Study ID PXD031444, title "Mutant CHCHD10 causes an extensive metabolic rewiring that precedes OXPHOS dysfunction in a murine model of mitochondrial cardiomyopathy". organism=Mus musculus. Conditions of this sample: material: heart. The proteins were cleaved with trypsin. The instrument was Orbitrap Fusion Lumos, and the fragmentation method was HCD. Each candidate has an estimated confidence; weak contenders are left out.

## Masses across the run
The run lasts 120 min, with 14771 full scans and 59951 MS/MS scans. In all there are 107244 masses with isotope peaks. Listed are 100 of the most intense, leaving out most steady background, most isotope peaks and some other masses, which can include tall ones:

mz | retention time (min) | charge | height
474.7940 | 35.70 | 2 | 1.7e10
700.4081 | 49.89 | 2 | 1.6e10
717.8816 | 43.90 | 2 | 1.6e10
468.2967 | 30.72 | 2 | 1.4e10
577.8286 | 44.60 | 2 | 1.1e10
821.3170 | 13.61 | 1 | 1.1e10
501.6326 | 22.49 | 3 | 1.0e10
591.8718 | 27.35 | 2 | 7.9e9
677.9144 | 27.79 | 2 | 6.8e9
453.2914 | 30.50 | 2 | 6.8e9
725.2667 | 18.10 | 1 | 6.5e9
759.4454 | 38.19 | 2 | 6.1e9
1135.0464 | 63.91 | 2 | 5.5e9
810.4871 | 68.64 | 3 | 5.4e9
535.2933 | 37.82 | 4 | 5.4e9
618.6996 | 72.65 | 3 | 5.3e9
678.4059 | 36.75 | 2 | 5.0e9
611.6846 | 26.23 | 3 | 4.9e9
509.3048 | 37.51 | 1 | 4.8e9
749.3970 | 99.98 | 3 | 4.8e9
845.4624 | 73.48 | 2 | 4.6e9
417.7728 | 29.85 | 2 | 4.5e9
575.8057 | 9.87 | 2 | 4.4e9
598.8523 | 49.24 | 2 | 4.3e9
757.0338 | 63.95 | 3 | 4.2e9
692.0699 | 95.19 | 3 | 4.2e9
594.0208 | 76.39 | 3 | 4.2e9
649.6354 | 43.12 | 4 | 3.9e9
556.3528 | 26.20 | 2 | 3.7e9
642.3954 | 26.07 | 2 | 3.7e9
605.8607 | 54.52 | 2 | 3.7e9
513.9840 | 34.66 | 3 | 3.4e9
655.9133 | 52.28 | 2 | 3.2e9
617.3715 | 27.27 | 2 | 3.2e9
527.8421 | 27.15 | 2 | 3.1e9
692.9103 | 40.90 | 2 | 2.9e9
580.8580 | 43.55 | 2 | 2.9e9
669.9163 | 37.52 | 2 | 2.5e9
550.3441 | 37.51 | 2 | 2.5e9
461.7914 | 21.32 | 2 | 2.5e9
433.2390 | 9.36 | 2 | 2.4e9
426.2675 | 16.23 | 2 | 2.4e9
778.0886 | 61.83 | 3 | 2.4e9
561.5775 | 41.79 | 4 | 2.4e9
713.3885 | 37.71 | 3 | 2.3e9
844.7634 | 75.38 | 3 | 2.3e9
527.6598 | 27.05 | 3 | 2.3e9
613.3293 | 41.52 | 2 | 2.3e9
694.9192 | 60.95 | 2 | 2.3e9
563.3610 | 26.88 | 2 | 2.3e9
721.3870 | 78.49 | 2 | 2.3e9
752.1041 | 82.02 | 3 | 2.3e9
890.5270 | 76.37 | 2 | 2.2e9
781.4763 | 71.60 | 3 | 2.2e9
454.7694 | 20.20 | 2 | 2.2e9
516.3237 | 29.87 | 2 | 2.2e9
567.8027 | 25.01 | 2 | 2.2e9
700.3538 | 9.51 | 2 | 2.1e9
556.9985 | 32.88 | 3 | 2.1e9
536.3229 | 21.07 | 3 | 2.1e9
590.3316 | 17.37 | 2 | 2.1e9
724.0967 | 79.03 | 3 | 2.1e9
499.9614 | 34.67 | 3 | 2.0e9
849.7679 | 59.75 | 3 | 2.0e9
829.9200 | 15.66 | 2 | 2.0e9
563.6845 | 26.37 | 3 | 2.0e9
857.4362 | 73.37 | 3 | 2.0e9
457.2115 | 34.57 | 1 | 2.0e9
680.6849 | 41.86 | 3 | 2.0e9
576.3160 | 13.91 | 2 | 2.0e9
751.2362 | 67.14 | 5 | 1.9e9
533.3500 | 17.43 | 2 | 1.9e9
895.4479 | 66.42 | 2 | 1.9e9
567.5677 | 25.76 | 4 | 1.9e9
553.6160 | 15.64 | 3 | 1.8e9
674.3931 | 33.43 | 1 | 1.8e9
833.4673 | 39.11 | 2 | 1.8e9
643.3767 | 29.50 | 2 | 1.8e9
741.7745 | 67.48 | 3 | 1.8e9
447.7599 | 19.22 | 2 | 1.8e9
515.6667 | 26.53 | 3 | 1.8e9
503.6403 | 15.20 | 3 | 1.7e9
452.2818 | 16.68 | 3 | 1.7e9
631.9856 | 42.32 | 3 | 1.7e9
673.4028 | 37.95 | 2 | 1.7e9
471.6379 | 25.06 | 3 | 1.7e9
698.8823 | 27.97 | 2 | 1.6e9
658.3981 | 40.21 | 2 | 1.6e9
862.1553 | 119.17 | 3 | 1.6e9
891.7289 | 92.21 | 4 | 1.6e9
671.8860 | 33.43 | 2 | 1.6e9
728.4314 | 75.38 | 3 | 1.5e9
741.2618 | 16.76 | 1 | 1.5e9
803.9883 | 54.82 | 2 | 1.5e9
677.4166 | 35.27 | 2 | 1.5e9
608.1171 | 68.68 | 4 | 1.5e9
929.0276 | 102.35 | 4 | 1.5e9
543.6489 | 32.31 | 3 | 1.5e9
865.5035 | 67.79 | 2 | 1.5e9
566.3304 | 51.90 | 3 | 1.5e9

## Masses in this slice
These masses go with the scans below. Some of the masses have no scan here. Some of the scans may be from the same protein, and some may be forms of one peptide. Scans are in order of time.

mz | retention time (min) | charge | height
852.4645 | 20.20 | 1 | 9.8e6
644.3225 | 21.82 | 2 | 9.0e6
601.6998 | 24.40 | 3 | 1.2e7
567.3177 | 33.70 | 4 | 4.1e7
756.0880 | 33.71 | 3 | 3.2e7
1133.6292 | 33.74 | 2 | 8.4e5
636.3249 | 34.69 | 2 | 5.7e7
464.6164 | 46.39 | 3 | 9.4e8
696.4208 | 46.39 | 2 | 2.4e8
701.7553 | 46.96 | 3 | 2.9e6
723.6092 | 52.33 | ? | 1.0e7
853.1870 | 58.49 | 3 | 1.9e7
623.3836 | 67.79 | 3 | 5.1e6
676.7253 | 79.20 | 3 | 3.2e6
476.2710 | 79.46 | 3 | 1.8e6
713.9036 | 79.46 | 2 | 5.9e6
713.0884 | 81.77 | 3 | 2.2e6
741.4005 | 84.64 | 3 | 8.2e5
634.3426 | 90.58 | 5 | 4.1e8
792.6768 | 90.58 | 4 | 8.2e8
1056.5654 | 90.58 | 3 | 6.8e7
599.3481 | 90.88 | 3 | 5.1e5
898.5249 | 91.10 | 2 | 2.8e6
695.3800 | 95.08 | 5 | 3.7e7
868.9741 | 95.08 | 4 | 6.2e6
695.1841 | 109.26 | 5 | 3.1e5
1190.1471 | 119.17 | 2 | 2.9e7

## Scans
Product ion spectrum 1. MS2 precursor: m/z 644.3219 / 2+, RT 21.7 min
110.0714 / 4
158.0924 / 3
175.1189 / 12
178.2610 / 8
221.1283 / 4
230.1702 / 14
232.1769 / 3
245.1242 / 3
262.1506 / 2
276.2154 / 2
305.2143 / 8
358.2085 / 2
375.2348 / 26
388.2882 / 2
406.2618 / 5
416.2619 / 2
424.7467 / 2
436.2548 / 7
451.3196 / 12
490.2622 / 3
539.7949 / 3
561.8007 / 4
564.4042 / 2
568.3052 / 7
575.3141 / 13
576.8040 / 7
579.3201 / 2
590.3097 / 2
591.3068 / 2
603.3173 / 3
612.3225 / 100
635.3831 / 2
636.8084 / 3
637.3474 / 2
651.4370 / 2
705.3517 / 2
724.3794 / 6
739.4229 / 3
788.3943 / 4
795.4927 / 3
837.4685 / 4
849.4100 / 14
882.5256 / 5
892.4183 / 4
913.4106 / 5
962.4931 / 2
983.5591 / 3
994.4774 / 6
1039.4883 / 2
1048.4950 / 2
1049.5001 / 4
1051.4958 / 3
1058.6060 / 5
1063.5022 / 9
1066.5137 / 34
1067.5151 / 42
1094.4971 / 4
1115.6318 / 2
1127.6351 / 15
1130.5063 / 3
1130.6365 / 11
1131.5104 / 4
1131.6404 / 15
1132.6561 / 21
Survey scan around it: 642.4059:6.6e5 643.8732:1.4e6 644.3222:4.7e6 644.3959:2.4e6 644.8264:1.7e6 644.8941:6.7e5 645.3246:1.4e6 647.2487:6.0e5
Proposed sequence: (tmtpro)-MM(ox)NTDLSR 0.85
What each peak is:
158.0924 y1-NH3
175.1189 y1
245.1242 y2-NH3
262.1506 y2
305.2143 intact tag
358.2085 y3-NH3
375.2348 y3
436.2548 b1
490.2622 y4
591.3068 y5
612.3225 p-CH4SO^2+
705.3517 y6
788.3943 y7-CH4SO
849.4100 b5-CH4SO
913.4106 b5
962.4931 b6-CH4SO
Further peaks fit a co-eluting peptide: (tmtpro)-TSGSSIK(tmtpro), 2+, precursor 644.39. Ions: y1 451.3196, y2 564.4042, b4 637.3474, y3 651.4370, b5 724.3794, y5 795.4927, b6 837.4685, y6 882.5256

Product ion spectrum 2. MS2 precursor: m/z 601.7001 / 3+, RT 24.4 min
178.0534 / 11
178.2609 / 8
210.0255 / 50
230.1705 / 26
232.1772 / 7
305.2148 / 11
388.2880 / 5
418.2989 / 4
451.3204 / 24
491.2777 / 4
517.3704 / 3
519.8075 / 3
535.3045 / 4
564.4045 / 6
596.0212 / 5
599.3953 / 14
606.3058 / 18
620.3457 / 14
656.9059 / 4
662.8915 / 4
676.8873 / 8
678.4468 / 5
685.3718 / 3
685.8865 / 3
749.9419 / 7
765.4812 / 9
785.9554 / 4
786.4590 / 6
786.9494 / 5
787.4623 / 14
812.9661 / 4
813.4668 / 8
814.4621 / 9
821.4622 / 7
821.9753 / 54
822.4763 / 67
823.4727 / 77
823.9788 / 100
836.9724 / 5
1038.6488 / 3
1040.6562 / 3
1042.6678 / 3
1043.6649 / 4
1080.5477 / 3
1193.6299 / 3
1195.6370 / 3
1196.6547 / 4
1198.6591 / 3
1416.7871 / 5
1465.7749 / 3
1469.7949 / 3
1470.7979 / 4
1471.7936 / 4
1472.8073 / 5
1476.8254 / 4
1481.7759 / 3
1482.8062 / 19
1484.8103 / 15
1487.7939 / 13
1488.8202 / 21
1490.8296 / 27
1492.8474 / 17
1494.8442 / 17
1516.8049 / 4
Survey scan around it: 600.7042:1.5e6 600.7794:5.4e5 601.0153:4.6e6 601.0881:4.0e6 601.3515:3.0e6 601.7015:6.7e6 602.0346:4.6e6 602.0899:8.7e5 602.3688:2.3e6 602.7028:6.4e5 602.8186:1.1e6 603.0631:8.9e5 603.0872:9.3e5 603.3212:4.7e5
Proposed sequence: (tmtpro)-GEDK(tmtpro)SNIK(tmtpro) 0.90
What each peak is:
305.2148 intact tag
451.3204 y1
491.2777 b2
519.8075 b4^2+
564.4045 y2
596.0212 p-NH3^3+
599.3953 y5^2+
606.3058 b3
620.3457 b6^2+
656.9059 y6^2+
676.8873 b7^2+
678.4468 y3
765.4812 y4

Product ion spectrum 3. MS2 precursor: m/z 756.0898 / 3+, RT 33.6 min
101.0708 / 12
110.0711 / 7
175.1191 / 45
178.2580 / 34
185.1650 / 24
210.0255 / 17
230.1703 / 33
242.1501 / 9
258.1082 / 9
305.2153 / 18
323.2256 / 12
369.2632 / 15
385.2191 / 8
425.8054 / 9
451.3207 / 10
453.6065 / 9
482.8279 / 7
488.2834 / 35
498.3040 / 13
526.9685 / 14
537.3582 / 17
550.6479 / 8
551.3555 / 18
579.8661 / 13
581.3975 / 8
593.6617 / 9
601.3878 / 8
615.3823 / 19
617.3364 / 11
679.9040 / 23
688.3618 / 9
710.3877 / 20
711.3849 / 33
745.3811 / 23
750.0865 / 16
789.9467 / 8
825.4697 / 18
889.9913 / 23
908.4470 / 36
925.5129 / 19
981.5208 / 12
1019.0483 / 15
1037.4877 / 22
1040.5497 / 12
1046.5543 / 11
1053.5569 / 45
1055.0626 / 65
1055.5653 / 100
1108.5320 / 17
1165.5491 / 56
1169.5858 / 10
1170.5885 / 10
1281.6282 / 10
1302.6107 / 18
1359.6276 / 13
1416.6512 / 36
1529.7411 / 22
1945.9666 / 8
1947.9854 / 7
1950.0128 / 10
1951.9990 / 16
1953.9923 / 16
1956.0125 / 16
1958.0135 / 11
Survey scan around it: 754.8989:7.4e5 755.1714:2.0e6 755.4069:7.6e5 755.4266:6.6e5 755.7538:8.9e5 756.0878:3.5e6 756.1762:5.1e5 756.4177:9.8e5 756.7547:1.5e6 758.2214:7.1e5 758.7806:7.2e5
Proposed sequence: (tmtpro)-K(tmtpro)IGGHGAEYGAEALER 0.99
What each peak is:
110.0711 Imm-H
175.1191 y1
258.1082 internal GAE
305.2153 intact tag
369.2632 b1^2+
425.8054 b2^2+
482.8279 b4^2+
488.2834 y4
551.3555 b5^2+
579.8661 b6^2+
615.3823 b7^2+
617.3364 y5
679.9040 b8^2+
688.3618 y6
745.3811 y7
750.0865 p-H2O^3+
789.9467 b10^2+
825.4697 b11^2+
889.9913 b12^2+
908.4470 y8
925.5129 b13^2+
1037.4877 y9
1046.5543 b15^2+
1108.5320 y10
1165.5491 y11
1302.6107 y12
1359.6276 y13
1416.6512 y14
1529.7411 y15

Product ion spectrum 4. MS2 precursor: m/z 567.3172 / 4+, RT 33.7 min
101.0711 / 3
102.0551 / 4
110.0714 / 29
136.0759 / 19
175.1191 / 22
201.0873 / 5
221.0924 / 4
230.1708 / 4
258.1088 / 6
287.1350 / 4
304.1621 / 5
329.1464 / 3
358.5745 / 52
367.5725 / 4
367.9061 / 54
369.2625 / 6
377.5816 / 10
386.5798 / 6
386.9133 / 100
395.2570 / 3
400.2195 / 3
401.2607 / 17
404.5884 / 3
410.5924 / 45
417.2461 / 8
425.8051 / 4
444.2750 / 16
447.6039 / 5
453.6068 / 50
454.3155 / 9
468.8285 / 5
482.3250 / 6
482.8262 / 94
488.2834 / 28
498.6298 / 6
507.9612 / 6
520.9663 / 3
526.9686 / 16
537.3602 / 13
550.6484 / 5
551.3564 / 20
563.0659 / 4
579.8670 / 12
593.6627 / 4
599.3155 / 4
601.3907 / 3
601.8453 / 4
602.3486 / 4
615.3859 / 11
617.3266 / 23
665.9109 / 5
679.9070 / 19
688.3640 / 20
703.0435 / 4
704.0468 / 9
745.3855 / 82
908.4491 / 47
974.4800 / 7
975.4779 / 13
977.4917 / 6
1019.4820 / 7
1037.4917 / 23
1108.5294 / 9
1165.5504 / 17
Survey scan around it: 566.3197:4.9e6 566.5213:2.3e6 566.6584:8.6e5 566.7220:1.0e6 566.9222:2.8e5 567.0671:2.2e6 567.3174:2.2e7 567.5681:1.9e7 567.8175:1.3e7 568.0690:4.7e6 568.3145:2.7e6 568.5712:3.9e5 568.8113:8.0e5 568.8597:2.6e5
Same neutral mass as scan 3, at another charge and at about the same time. Shared peaks include that scan's y4, y5, y6, y7, y8, y9, y10 and y11.
Proposed sequence: (tmtpro)-K(tmtpro)IGGHGAEYGAEALER 0.99
What each peak is:
102.0551 Imm-E
110.0714 Imm-H
136.0759 Imm-Y
175.1191 y1
201.0873 internal AE
221.0924 internal YG
258.1088 internal GAE
287.1350 y2-NH3
304.1621 y2
329.1464 internal GAEA
367.9061 b5^3+
369.2625 b1^2+
386.9133 b6^3+
400.2195 y3-NH3
410.5924 b7^3+
417.2461 y3
425.8051 b2^2+
453.6068 b8^3+
454.3155 b3^2+
482.8262 b4^2+
488.2834 y4
507.9612 b9^3+
526.9686 b10^3+
550.6484 b11^3+
551.3564 b5^2+
563.0659 p-NH3^4+
579.8670 b6^2+
593.6627 b12^3+
599.3155 y5-H2O
615.3859 b7^2+
617.3266 y5
679.9070 b8^2+
688.3640 y6
745.3855 y7
908.4491 y8
1019.4820 y9-H2O
1037.4917 y9
1108.5294 y10
1165.5504 y11

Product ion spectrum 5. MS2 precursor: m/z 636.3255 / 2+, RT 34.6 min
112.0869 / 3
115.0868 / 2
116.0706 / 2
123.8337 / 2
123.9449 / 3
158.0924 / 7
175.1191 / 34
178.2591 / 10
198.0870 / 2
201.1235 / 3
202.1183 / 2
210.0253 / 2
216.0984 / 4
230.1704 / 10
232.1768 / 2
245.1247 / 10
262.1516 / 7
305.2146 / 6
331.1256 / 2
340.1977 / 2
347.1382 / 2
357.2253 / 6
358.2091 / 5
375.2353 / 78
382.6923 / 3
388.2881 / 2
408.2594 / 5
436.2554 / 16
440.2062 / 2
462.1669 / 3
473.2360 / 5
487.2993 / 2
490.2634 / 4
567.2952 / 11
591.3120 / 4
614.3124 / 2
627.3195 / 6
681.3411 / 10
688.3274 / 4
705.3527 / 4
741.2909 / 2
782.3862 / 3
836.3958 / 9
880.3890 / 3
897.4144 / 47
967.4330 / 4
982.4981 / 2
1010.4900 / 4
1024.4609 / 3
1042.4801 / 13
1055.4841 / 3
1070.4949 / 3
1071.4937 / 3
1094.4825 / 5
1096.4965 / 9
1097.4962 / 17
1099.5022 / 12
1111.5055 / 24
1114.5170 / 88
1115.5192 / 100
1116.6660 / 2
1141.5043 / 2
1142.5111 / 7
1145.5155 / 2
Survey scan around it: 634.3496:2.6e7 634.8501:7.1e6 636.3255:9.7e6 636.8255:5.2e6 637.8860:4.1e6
Relative to scan 1, the neutral mass is about 15.99 Da lighter. Shared peaks include scan 1's b1, y1, y2, y3, y4, y5 and y6. Moved by the same mass: scan 1's b5 to 897.4144.
Proposed sequence: (tmtpro)-MMNTDLSR 0.99
What each peak is:
112.0869 Imm-R-NH3
158.0924 y1-NH3
175.1191 y1
198.0870 internal NT-H2O
201.1235 internal LS
216.0984 internal NT
245.1247 y2-NH3
262.1516 y2
305.2146 intact tag
331.1256 internal NTD
347.1382 internal MNT
357.2253 y3-H2O
358.2091 y3-NH3
375.2353 y3
408.2594 a1
436.2554 b1
462.1669 internal MNTD
473.2360 y4-NH3
490.2634 y4
567.2952 b2
591.3120 y5
627.3195 p-H2O^2+
681.3411 b3
688.3274 y6-NH3
705.3527 y6
782.3862 b4
836.3958 y7
880.3890 b5-NH3
897.4144 b5
982.4981 a6
1010.4900 b6

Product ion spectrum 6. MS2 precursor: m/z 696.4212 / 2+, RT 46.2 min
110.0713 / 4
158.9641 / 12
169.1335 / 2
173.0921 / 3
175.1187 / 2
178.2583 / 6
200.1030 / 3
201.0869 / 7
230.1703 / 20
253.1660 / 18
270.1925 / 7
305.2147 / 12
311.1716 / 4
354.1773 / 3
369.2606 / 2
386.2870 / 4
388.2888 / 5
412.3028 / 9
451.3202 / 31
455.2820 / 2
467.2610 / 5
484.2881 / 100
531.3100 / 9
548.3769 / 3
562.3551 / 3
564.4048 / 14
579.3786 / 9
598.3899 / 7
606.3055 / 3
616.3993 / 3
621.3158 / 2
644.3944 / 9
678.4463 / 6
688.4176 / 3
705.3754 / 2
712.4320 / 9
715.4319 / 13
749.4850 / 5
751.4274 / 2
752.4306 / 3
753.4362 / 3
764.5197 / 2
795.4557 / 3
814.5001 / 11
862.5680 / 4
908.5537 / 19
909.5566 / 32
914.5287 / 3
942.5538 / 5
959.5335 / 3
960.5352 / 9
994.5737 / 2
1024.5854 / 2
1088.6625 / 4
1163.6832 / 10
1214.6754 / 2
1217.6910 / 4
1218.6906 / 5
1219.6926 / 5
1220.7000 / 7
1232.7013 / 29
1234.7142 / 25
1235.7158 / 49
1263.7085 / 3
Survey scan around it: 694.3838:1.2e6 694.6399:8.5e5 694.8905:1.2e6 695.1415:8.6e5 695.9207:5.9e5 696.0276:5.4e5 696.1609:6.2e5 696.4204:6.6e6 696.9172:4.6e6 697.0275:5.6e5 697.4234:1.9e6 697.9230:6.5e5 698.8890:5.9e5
Proposed sequence: LRVDPVNFK(tmtpro) 0.99
What each peak is:
253.1660 b2-NH3
270.1925 b2
305.2147 intact tag
311.1716 internal PVN
369.2606 b3
451.3202 y1
467.2610 b4-NH3
484.2881 b4
598.3899 y2
712.4320 y3
908.5537 y5

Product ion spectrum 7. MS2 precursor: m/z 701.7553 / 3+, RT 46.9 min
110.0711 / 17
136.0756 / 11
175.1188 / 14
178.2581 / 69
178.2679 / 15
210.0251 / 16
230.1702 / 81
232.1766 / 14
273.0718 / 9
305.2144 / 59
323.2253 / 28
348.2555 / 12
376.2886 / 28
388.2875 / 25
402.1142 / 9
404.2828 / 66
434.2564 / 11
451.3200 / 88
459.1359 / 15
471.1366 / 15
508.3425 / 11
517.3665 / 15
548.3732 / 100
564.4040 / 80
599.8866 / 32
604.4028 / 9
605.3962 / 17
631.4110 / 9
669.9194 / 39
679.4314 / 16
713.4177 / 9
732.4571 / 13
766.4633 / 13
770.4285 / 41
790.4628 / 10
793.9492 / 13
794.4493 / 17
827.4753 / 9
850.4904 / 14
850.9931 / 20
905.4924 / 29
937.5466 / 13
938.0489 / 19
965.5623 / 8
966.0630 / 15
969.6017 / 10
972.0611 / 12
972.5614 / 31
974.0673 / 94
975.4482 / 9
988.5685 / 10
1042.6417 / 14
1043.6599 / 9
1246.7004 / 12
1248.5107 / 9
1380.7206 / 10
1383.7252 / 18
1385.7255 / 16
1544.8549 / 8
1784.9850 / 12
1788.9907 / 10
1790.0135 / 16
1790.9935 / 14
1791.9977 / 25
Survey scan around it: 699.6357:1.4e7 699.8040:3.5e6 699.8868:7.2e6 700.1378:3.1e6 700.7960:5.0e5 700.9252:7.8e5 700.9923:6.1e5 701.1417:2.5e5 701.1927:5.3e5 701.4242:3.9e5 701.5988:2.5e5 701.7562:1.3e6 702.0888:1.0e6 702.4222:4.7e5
Relative to scan 2, this peptide measures about 300.17 Da heavier. The peaks in common include scan 2's y1 and y2. Shifted by that mass, divided by the ion's charge: that scan's b6^2+ to 770.4285 (b9^2+ here).
Proposed sequence: (tmtpro)-VLSGEDK(tmtpro)SN(deam)IK(tmtpro) 0.99
What each peak is:
305.2144 intact tag
376.2886 a1
404.2828 b1
451.3200 y1
517.3665 b2
564.4040 y2
599.8866 y5^2+
604.4028 b3
679.4314 y3
766.4633 y4
770.4285 b9^2+
790.4628 b5
793.9492 y9^2+
794.4493 y9^2+ 13C
850.4904 y10^2+
850.9931 y10^2+ 13C
905.4924 b6

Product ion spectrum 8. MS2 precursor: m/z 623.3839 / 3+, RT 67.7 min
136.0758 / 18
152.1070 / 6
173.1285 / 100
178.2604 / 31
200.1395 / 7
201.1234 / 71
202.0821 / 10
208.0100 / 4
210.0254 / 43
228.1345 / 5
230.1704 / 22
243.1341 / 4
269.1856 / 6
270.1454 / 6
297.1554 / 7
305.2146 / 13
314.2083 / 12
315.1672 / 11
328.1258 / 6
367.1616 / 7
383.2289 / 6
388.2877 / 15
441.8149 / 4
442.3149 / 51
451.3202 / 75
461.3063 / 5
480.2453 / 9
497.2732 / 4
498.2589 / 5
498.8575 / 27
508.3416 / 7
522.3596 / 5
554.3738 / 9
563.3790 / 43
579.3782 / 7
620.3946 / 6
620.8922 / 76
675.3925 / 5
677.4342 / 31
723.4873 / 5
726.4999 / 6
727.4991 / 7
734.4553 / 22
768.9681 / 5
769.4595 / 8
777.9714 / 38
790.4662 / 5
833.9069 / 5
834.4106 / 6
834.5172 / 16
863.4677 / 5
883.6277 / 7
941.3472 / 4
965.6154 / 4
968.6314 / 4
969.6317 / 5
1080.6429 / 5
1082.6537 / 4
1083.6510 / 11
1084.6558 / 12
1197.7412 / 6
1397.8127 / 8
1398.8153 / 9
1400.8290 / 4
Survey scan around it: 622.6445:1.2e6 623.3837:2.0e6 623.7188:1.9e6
Proposed sequence: SLLSNLDEIK(tmtpro)K(tmtpro) 0.99
What each peak is:
173.1285 a2
200.1395 internal NL-CO
201.1234 b2
202.0821 internal SN
228.1345 internal NL
243.1341 internal EI
297.1554 internal LSN-H2O
305.2146 intact tag
314.2083 b3
315.1672 internal LSN
383.2289 b4-H2O
442.3149 y2^2+
451.3202 y1
497.2732 b5-H2O
498.2589 b5-NH3
498.8575 y3^2+
554.3738 y4-H2O^2+
563.3790 y4^2+
620.8922 y5^2+
677.4342 y6^2+
734.4553 y7^2+
768.9681 y8-H2O^2+
769.4595 y8-NH3^2+
777.9714 y8^2+
790.4662 internal DEIK(tmtpro)
834.5172 y9^2+
883.6277 y2

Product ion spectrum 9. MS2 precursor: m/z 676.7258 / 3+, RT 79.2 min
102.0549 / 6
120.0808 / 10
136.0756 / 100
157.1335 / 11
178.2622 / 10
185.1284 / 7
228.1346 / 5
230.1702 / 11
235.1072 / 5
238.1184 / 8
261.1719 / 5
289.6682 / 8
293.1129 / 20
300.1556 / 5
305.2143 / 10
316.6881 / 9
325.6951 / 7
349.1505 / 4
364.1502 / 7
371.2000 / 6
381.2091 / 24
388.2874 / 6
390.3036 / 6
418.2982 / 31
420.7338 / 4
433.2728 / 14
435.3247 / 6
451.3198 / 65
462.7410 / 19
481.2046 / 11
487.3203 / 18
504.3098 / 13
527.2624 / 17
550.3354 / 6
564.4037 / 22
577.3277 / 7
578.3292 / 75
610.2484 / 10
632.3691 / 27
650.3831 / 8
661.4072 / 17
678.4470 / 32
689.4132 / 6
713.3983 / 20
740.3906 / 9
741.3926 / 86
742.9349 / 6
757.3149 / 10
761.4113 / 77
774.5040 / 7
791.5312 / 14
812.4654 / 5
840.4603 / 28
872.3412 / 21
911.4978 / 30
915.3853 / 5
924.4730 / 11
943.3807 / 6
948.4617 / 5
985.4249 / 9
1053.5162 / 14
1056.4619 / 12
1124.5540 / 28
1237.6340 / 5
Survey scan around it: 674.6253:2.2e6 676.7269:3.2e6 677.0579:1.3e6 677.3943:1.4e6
Proposed sequence: (tmtpro)-QAQEYEALLNIK(tmtpro) 0.99
What each peak is:
102.0549 Imm-E
136.0756 Imm-Y
157.1335 internal AL-CO
185.1284 internal AL
228.1346 internal LN
293.1129 internal EY
305.2143 intact tag
364.1502 internal YEA
433.2728 b1
451.3198 y1
504.3098 b2
564.4037 y2
632.3691 b3
678.4470 y3
761.4113 b4
774.5040 y4-NH3
791.5312 y4
924.4730 b5
1053.5162 b6
1124.5540 b7
1237.6340 b8

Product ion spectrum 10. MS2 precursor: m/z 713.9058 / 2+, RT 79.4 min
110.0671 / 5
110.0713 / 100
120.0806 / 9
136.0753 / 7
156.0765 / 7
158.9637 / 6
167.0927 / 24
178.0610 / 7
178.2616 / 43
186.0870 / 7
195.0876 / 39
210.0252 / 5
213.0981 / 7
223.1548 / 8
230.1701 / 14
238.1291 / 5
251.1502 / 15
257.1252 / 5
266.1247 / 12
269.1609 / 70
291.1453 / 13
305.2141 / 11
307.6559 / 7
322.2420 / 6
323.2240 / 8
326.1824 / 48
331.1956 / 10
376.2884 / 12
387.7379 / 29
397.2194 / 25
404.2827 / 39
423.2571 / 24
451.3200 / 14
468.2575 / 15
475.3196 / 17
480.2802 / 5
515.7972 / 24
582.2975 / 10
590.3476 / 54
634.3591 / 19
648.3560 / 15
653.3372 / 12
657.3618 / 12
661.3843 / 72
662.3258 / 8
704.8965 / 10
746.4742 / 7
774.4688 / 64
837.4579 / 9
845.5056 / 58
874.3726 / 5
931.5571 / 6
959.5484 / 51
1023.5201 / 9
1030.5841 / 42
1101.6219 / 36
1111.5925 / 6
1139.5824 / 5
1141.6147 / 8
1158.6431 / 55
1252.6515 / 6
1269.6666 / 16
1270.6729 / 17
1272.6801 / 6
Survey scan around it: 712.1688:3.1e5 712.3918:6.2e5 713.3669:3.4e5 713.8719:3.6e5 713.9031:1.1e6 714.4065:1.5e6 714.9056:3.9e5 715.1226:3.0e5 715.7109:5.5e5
Proposed sequence: (tmtpro)-VADALANAAGHL 0.99
What each peak is:
110.0713 Imm-H
167.0927 internal GH-CO
186.0870 internal AN
195.0876 internal GH
251.1502 y2-H2O
257.1252 internal ANA
266.1247 internal AGH
269.1609 y2
305.2141 intact tag
326.1824 y3
376.2884 a1
397.2194 y4
404.2827 b1
468.2575 y5
475.3196 b2
582.2975 y6
590.3476 b3
648.3560 b11^2+
653.3372 y7
661.3843 b4
704.8965 p-H2O^2+
746.4742 a5
774.4688 b5
837.4579 y9
845.5056 b6
931.5571 a7
959.5484 b7
1023.5201 y11
1030.5841 b8
1101.6219 b9
1141.6147 b10-NH3
1158.6431 b10

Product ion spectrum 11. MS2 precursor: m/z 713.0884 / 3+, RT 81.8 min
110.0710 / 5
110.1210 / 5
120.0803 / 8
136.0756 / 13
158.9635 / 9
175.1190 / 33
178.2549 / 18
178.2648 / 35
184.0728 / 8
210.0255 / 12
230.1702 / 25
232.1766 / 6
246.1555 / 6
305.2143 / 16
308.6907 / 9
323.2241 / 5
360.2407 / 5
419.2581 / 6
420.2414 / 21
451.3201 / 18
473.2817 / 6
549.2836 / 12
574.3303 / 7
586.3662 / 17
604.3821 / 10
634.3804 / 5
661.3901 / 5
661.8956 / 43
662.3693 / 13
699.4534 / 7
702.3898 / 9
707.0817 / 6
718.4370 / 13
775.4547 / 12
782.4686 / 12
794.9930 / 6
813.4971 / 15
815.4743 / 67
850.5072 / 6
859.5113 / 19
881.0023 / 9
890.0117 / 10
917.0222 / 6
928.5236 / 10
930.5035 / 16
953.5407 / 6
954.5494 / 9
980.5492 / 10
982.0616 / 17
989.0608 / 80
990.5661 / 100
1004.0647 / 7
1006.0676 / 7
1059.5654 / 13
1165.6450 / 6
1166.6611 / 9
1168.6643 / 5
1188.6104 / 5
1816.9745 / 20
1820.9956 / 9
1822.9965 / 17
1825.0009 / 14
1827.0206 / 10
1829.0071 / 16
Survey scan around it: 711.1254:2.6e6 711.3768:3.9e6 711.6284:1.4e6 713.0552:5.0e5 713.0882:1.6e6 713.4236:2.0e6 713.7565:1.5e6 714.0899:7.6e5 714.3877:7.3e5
Proposed sequence: (tmtpro)-DELLK(tmtpro)DLQQSIAR 0.99
What each peak is:
175.1190 y1
246.1555 y2
305.2143 intact tag
420.2414 b1
549.2836 b2
574.3303 y5
604.3821 b5^2+
661.8956 b6^2+
662.3693 b3
702.3898 y6
707.0817 p-H2O^3+
718.4370 b7^2+
775.4547 b4
782.4686 b8^2+
794.9930 y11^2+
815.4743 y7
850.5072 y12-H2O^2+
859.5113 y12^2+
881.0023 b10-H2O^2+
890.0117 b10^2+
930.5035 y8

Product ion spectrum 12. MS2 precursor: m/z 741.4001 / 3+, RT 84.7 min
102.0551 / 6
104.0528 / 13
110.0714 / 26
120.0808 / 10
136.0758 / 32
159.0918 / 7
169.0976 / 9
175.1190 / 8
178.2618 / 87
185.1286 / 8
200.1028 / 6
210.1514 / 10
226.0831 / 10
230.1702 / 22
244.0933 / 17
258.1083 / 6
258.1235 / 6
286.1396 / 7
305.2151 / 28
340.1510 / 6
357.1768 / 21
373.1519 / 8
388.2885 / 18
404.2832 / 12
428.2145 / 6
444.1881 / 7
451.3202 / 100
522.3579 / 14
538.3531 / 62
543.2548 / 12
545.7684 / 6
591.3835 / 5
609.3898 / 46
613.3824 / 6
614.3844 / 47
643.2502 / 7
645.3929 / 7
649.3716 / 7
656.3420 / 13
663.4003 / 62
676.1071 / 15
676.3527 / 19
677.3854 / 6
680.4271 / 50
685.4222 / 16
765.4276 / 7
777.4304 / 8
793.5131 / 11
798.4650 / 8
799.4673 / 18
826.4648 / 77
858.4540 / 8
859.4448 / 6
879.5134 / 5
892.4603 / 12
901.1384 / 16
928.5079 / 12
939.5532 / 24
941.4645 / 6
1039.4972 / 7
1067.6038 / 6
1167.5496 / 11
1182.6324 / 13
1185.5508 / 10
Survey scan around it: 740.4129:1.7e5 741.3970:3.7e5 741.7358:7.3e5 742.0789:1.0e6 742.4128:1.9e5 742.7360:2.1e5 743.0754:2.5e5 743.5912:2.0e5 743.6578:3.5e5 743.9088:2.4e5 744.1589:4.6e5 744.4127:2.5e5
Proposed sequence: WADAVIAAGGDGTMLLAASK(tmtpro) 0.99
What each peak is:
104.0528 Imm-M
159.0918 Imm-W
200.1028 internal AAG
258.1083 internal ADA
258.1235 b2
286.1396 internal DAV
305.2151 intact tag
357.1768 internal ADAV
373.1519 b3
444.1881 b4
451.3202 y1
538.3531 y2
543.2548 b5
591.3835 y3-H2O
609.3898 y3
656.3420 b6
663.4003 y4-NH3
680.4271 y4
793.5131 y5
1167.5496 b13-H2O
1185.5508 b13

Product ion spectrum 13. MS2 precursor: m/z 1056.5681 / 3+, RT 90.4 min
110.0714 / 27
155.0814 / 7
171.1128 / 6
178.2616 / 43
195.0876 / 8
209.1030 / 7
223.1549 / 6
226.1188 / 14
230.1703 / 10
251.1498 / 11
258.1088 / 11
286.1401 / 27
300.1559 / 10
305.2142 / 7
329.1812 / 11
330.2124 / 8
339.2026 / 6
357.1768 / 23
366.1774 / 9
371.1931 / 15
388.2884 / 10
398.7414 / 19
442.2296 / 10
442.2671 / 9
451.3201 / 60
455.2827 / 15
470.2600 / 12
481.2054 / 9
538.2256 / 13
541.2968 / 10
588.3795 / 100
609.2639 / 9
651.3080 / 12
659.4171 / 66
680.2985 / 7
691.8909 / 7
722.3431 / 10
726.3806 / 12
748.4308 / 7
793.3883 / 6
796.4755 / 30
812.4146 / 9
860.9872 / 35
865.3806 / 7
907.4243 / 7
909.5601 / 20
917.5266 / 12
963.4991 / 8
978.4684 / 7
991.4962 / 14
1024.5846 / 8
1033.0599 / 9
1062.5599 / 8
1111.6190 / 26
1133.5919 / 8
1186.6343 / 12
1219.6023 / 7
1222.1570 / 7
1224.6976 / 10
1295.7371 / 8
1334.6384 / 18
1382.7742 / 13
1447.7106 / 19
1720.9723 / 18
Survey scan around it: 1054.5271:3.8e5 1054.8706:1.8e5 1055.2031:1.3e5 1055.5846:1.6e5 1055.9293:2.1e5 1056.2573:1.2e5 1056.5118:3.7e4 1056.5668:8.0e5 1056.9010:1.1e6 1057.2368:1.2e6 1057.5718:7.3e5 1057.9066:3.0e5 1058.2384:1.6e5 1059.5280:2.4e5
Proposed sequence: VADALANAAGHLDDLPGALSALSDLHAHK(tmtpro) 0.99
What each peak is:
110.0714 Imm-H
155.0814 internal PG
171.1128 b2
195.0876 internal GH
209.1030 internal HA
223.1549 internal HL-CO
226.1188 internal PGA
251.1498 internal HL
258.1088 internal ADA
286.1401 b3
300.1559 internal DAL
305.2142 intact tag
329.1812 a4
330.2124 y3^2+
339.2026 internal LPGA
357.1768 b4
366.1774 internal HLD
371.1931 internal ADAL
398.7414 y4^2+
442.2671 a5
451.3201 y1
455.2827 y5^2+
470.2600 b5
481.2054 internal HLDD
541.2968 b6
588.3795 y2
659.4171 y3
691.8909 y10^2+
726.3806 b8
748.4308 y11^2+
796.4755 y4
860.9872 y14^2+
909.5601 y5
917.5266 y15^2+
963.4991 b21-H2O^2+
991.4962 b11
1024.5846 y6
1111.6190 y7
1219.6023 b13
1224.6976 y8
1295.7371 y9
1334.6384 b14
1382.7742 y10
1447.7106 b15
1720.9723 y14

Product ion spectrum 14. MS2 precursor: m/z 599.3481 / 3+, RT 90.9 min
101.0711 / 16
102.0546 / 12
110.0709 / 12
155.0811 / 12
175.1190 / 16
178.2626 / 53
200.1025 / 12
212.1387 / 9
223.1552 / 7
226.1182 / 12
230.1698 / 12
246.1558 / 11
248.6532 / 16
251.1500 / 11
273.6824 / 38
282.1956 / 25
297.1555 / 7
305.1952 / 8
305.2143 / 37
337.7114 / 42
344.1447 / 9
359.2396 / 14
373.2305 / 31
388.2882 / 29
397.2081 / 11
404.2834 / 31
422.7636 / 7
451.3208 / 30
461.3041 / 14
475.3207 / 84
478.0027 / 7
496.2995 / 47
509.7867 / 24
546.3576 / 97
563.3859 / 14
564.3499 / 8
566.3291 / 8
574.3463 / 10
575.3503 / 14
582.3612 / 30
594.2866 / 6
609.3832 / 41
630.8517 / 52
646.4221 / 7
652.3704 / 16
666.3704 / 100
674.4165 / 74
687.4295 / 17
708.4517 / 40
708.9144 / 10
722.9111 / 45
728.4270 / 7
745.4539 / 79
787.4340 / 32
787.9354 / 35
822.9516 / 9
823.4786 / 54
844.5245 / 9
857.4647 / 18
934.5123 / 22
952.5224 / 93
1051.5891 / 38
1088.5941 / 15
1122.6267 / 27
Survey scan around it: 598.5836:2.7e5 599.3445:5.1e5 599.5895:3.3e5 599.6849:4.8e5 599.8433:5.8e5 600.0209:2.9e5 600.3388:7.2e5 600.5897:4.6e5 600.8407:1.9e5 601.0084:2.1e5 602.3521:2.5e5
Proposed sequence: (tmtpro)-VAAQAVEDVLHIAR 0.99
What each peak is:
101.0711 Imm-Q
102.0546 Imm-E
110.0709 Imm-H
175.1190 y1
200.1025 internal AQ
223.1552 internal LH-CO
246.1558 y2
248.6532 y4^2+
251.1500 internal LH
305.1952 y5^2+
305.2143 intact tag
344.1447 internal VED
359.2396 y3
404.2834 b1
475.3207 b2
496.2995 y4
546.3576 b3
609.3832 y5
646.4221 a4
674.4165 b4
708.4517 y6
728.4270 b5-NH3
745.4539 b5
823.4786 y7
844.5245 b6
934.5123 y8-H2O
952.5224 y8
1051.5891 y9
1088.5941 b8
1122.6267 y10

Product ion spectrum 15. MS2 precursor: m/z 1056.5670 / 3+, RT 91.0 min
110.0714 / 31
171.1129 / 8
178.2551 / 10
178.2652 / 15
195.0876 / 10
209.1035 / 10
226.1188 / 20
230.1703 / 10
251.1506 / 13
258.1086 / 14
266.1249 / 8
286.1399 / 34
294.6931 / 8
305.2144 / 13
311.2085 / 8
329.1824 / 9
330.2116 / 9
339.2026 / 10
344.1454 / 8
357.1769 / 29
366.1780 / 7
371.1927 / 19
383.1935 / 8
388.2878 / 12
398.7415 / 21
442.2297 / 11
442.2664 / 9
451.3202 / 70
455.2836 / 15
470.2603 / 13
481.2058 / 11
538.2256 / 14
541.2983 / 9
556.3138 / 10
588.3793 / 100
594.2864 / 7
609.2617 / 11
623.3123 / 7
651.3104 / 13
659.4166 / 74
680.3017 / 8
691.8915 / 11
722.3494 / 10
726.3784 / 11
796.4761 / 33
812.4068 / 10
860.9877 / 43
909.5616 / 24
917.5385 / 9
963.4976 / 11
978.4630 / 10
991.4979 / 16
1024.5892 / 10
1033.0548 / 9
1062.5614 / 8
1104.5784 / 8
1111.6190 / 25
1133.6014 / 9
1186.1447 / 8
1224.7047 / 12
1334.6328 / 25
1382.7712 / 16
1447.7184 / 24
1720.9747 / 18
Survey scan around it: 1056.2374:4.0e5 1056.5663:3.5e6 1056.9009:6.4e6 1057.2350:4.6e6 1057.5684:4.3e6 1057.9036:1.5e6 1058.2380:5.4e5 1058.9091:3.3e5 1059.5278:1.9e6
The same precursor as scan 13. The peaks in common include that scan's y6, y7, y8, y10, y10^2+, y14, y14^2+ and y15^2+.
Proposed sequence: VADALANAAGHLDDLPGALSALSDLHAHK(tmtpro) 0.99
What each peak is:
110.0714 Imm-H
171.1129 b2
195.0876 internal GH
209.1035 internal HA
226.1188 internal PGA
251.1506 internal HL
258.1086 internal ADA
266.1249 internal AGH
286.1399 b3
294.6931 y2^2+
305.2144 intact tag
329.1824 a4
330.2116 y3^2+
339.2026 internal LPGA
344.1454 internal LDD
357.1769 b4
366.1780 internal HLD
371.1927 internal ADAL
383.1935 internal DLPG
398.7415 y4^2+
442.2664 a5
451.3202 y1
455.2836 y5^2+
470.2603 b5
481.2058 internal HLDD
541.2983 b6
556.3138 y7^2+
588.3793 y2
659.4166 y3
691.8915 y10^2+
726.3784 b8
796.4761 y4
860.9877 y14^2+
909.5616 y5
917.5385 y15^2+
963.4976 b21-H2O^2+
991.4979 b11
1024.5892 y6
1104.5784 b12
1111.6190 y7
1186.1447 y20^2+
1224.7047 y8
1334.6328 b14
1382.7712 y10
1447.7184 b15
1720.9747 y14

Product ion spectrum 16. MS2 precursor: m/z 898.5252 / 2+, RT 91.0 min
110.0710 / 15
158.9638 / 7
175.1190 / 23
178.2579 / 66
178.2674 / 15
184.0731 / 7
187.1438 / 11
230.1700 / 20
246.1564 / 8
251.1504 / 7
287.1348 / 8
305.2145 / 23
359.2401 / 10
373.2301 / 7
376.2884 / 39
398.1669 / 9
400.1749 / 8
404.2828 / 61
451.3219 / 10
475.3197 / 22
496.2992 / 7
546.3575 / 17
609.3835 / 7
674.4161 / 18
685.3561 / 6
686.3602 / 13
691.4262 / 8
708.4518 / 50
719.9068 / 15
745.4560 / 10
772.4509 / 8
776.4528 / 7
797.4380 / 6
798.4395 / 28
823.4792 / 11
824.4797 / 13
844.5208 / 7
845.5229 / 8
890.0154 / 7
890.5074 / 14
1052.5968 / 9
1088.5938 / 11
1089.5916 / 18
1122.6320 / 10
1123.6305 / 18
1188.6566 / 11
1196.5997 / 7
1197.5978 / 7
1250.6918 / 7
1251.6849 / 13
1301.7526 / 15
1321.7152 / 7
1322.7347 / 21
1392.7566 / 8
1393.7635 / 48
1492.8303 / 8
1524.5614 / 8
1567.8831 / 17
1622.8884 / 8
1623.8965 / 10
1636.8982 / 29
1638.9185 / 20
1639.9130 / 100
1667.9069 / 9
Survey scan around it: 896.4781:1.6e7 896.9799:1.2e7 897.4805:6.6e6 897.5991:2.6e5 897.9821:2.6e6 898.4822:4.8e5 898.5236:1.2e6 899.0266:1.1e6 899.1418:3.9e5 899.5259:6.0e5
The same neutral mass as scan 14, at another charge and at about the same time. Shared peaks include scan 14's y1, y2, y3, y4, y5, y6, y7 and y10.
Proposed sequence: (tmtpro)-VAAQAVEDVLHIAR 0.99
What each peak is:
110.0710 Imm-H
175.1190 y1
246.1564 y2
305.2145 intact tag
359.2401 y3
376.2884 a1
404.2828 b1
475.3197 b2
496.2992 y4
546.3575 b3
609.3835 y5
674.4161 b4
691.4262 y6-NH3
708.4518 y6
745.4560 b5
823.4792 y7
844.5208 b6
890.0154 p-NH3^2+
1088.5938 b8
1122.6320 y10
1250.6918 y11
1321.7152 y12
1392.7566 y13

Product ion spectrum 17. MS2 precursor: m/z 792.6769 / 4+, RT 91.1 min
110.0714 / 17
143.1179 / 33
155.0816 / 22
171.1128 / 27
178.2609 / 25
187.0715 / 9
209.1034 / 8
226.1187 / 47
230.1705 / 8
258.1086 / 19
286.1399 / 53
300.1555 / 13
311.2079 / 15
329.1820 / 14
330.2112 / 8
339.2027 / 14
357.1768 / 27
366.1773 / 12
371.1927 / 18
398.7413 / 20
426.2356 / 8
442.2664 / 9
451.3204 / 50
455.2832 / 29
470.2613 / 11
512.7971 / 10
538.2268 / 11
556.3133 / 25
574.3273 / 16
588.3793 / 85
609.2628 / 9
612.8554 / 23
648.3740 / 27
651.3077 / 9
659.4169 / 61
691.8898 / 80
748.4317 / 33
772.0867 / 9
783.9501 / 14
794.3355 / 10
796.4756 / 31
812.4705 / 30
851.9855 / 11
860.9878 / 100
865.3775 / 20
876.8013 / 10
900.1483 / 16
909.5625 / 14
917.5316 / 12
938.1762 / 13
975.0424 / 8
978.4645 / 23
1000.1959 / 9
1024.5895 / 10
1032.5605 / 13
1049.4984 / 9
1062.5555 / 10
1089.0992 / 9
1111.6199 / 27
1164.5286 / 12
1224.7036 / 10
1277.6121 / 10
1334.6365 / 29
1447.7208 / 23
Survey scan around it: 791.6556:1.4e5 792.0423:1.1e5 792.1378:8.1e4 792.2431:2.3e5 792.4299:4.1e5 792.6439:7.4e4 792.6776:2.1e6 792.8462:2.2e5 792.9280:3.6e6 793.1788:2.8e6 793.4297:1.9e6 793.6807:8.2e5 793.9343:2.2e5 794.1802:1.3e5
Same neutral mass as scan 15, at another charge and at about the same time. The peaks in common include scan 15's y5^2+, y6, y7, y7^2+, y8, y10^2+, y14^2+ and y15^2+.
Proposed sequence: VADALANAAGHLDDLPGALSALSDLHAHK(tmtpro) 0.99
What each peak is:
110.0714 Imm-H
143.1179 a2
155.0816 internal PG
171.1128 b2
187.0715 internal AD
209.1034 internal HA
226.1187 internal PGA
258.1086 internal ADA
286.1399 b3
300.1555 internal DAL
329.1820 a4
330.2112 y3^2+
339.2027 internal LPGA
357.1768 b4
366.1773 internal HLD
371.1927 internal ADAL
398.7413 y4^2+
426.2356 internal PGALS
442.2664 a5
451.3204 y1
455.2832 y5^2+
470.2613 b5
512.7971 y6^2+
556.3133 y7^2+
574.3273 y14^3+
588.3793 y2
612.8554 y8^2+
648.3740 y9^2+
659.4169 y3
691.8898 y10^2+
748.4317 y11^2+
772.0867 y19^3+
783.9501 y12^2+
796.4756 y4
851.9855 y14-H2O^2+
860.9878 y14^2+
900.1483 y24^3+
909.5625 y5
917.5316 y15^2+
975.0424 y16^2+
1024.5895 y6
1032.5605 y17^2+
1089.0992 y18^2+
1111.6199 y7
1224.7036 y8
1334.6365 b14
1447.7208 b15

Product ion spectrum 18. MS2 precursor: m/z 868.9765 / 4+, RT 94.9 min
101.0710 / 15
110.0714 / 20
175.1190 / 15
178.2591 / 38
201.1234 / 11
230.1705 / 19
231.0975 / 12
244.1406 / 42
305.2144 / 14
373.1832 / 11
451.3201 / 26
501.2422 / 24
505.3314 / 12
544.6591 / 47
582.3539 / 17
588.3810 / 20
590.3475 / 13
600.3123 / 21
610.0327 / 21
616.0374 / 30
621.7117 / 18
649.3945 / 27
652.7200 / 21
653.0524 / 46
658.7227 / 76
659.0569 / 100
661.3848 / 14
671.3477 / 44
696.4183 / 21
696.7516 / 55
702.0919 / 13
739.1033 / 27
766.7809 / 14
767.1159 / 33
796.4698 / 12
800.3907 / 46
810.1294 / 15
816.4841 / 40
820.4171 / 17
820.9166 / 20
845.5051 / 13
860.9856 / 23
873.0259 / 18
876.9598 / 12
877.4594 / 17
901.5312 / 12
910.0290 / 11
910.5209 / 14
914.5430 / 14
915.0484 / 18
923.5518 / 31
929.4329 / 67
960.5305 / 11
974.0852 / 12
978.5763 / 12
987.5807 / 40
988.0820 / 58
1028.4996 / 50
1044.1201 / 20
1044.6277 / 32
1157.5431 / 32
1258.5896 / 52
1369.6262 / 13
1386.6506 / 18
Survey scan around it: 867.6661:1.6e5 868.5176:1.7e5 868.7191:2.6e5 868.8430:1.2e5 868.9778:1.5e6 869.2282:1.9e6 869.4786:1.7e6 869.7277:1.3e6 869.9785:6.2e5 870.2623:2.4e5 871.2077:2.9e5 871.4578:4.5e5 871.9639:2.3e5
Compared with scan 13, this peptide measures about 305.19 Da heavier. Shared peaks include that scan's y1, y2, y4 and y14^2+.
Proposed sequence: (tmtpro)-VADALAN(deam)AAGHLDDLPGALSALSDLHAHK(tmtpro) 0.90
What each peak is:
110.0714 Imm-H
305.2144 intact tag
451.3201 y1
588.3810 y2
590.3475 b3
661.3848 b4
796.4698 y4
820.4171 b14^2+
820.9166 b14^2+ 13C
845.5051 b6
860.9856 y14^2+
876.9598 b15^2+
877.4594 b15^2+ 13C
960.5305 b7

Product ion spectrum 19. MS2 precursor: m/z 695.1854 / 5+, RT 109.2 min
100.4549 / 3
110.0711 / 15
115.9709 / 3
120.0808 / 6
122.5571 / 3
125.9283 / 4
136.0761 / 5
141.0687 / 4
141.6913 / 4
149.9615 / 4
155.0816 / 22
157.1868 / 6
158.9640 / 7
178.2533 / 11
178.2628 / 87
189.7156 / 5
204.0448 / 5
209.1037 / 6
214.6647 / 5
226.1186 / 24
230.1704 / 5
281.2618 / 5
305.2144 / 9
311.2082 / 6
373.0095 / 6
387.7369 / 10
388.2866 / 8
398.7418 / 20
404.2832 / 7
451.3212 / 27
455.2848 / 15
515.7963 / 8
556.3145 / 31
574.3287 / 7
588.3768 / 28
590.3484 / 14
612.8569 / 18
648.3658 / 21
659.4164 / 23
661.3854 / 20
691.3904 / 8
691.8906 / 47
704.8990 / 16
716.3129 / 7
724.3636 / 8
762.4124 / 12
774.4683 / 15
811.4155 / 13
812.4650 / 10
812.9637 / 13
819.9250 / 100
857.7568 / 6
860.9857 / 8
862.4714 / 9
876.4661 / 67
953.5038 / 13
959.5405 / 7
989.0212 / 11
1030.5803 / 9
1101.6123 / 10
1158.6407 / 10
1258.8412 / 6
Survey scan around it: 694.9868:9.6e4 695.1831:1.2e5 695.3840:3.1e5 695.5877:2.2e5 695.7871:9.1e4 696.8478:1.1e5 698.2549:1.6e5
Compared with scan 13, the neutral mass is about 304.21 Da heavier. Recurring here: scan 13's y1, y2, y3, y4^2+, y5^2+, y10^2+ and y14^2+. Moved by the same mass: scan 13's b3 to 590.3484, b4 to 661.3854, b5 to 774.4683, b8 to 1030.5803.
Proposed sequence: (tmtpro)-VADALANAAGHLDDLPGALSALSDLHAHK(tmtpro) 0.99
What each peak is:
110.0711 Imm-H
155.0816 internal PG
209.1037 internal HA
226.1186 internal PGA
305.2144 intact tag
398.7418 y4^2+
404.2832 b1
451.3212 y1
455.2848 y5^2+
556.3145 y7^2+
574.3287 y14^3+
588.3768 y2
590.3484 b3
612.8569 y8^2+
659.4164 y3
661.3854 b4
691.8906 y10^2+
704.8990 b12^2+
762.4124 b13^2+
774.4683 b5
811.4155 b14-NH3^2+
812.4650 y13^2+
812.9637 y13^2+ 13C
819.9250 b14^2+
860.9857 y14^2+
876.4661 b15^2+
953.5038 b17^2+
959.5405 b7
989.0212 b18^2+
1030.5803 b8
1158.6407 b10

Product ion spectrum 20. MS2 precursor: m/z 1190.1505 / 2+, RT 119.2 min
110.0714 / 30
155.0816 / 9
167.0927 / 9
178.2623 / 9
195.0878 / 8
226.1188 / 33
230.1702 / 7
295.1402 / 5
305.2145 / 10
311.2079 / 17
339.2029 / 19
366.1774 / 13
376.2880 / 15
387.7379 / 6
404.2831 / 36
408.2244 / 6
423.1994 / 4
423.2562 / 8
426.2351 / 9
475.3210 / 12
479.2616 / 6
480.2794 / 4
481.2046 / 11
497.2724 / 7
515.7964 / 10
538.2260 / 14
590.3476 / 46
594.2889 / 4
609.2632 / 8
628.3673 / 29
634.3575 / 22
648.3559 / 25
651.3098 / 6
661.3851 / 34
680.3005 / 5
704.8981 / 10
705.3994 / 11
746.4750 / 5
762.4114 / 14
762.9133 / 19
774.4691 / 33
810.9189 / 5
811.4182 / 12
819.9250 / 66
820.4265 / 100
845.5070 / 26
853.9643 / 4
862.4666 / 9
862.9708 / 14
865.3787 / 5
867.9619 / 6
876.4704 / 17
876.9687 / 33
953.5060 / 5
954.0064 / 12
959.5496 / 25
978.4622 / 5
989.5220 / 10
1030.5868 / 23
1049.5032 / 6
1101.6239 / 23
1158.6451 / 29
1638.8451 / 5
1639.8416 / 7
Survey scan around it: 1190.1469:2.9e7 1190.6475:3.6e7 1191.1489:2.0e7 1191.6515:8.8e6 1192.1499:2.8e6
Against scan 10, the neutral mass is about 952.49 Da heavier. Recurring here: scan 10's b4, b5, b6, b7, b8, b9, b10 and b11^2+.
Proposed sequence: (tmtpro)-VADALANAAGHLDDLPGALSAL 0.99
What each peak is:
110.0714 Imm-H
155.0816 internal PG
167.0927 internal GH-CO
195.0878 internal GH
226.1188 internal PGA
305.2145 intact tag
339.2029 internal LPGA
366.1774 internal HLD
376.2880 a1
404.2831 b1
423.1994 internal GHLD
426.2351 internal PGALS
475.3210 b2
481.2046 internal HLDD
497.2724 internal PGALSA
590.3476 b3
628.3673 y7
648.3559 b11^2+
661.3851 b4
704.8981 b12^2+
705.3994 b12^2+ 13C
746.4750 a5
762.4114 b13^2+
762.9133 b13^2+ 13C
774.4691 b5
810.9189 b14-H2O^2+
811.4182 b14-NH3^2+
819.9250 b14^2+
820.4265 b14^2+ 13C
845.5070 b6
867.9619 b15-NH3^2+
876.4704 b15^2+
876.9687 b15^2+ 13C
953.5060 b17^2+
959.5496 b7
1030.5868 b8
1101.6239 b9
1158.6451 b10
1638.8451 b14
1639.8416 b14 13C

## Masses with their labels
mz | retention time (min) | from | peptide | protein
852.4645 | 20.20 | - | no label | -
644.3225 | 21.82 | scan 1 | (tmtpro)-MM(ox)NTDLSR | Rpl4
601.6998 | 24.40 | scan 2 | (tmtpro)-GEDK(tmtpro)SNIK(tmtpro) | Hba-a1
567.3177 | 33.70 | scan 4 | (tmtpro)-K(tmtpro)IGGHGAEYGAEALER | Hba-a1
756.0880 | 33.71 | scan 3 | (tmtpro)-K(tmtpro)IGGHGAEYGAEALER | Hba-a1
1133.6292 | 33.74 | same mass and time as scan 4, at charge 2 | (tmtpro)-K(tmtpro)IGGHGAEYGAEALER | Hba-a1
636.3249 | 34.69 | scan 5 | (tmtpro)-MMNTDLSR | Rpl4
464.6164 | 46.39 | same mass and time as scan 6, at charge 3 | LRVDPVNFK(tmtpro) | Hba-a1 (or a close relative)
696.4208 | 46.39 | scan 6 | LRVDPVNFK(tmtpro) | Hba-a1 (or a close relative)
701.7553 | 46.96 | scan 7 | (tmtpro)-VLSGEDK(tmtpro)SN(deam)IK(tmtpro) | Hba-a1
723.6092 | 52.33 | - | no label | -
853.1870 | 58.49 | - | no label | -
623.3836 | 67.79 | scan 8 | SLLSNLDEIK(tmtpro)K(tmtpro) | Pdcd6ip
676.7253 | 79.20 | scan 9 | (tmtpro)-QAQEYEALLNIK(tmtpro) | Krt18 (or a close relative)
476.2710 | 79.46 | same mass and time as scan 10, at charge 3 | (tmtpro)-VADALANAAGHL | Hba-a1
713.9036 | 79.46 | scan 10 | (tmtpro)-VADALANAAGHL | Hba-a1
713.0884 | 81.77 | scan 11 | (tmtpro)-DELLK(tmtpro)DLQQSIAR | Pdcd6ip
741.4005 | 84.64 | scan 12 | WADAVIAAGGDGTMLLAASK(tmtpro) | Nadk2
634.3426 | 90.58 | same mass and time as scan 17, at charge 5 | VADALANAAGHLDDLPGALSALSDLHAHK(tmtpro) | Hba-a1
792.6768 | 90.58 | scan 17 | VADALANAAGHLDDLPGALSALSDLHAHK(tmtpro) | Hba-a1
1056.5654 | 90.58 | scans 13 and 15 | VADALANAAGHLDDLPGALSALSDLHAHK(tmtpro) | Hba-a1
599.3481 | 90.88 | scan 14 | (tmtpro)-VAAQAVEDVLHIAR | Nadk2
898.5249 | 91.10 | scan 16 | (tmtpro)-VAAQAVEDVLHIAR | Nadk2
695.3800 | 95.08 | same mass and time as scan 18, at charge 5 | (tmtpro)-VADALAN(deam)AAGHLDDLPGALSALSDLHAHK(tmtpro) | Hba-a1
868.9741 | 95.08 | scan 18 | (tmtpro)-VADALAN(deam)AAGHLDDLPGALSALSDLHAHK(tmtpro) | Hba-a1
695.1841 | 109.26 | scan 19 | (tmtpro)-VADALANAAGHLDDLPGALSALSDLHAHK(tmtpro) | Hba-a1
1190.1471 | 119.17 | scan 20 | (tmtpro)-VADALANAAGHLDDLPGALSAL | Hba-a1

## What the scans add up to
- Scans 2, 3, 4, 6, 7, 10, 13, 15, 17, 18, 19 and 20: 7 peptides of Alpha globin 1 (Hba-a1, Q91VB8). These scans cover residues 2-12, 17-32 and 63-100 of its 142 residues. 1 of the peptides could also come from a close relative.
- Scans 8 and 11: 2 peptides of Programmed cell death 6-interacting protein (Pdcd6ip, Q9WU78). These scans cover residues 554-564 and 703-715 of its 869 residues.
- Scans 12, 14 and 16: 2 peptides of NAD kinase 2, mitochondrial (Nadk2, Q8C5H8). These scans cover residues 139-158 and 336-349 of its 452 residues.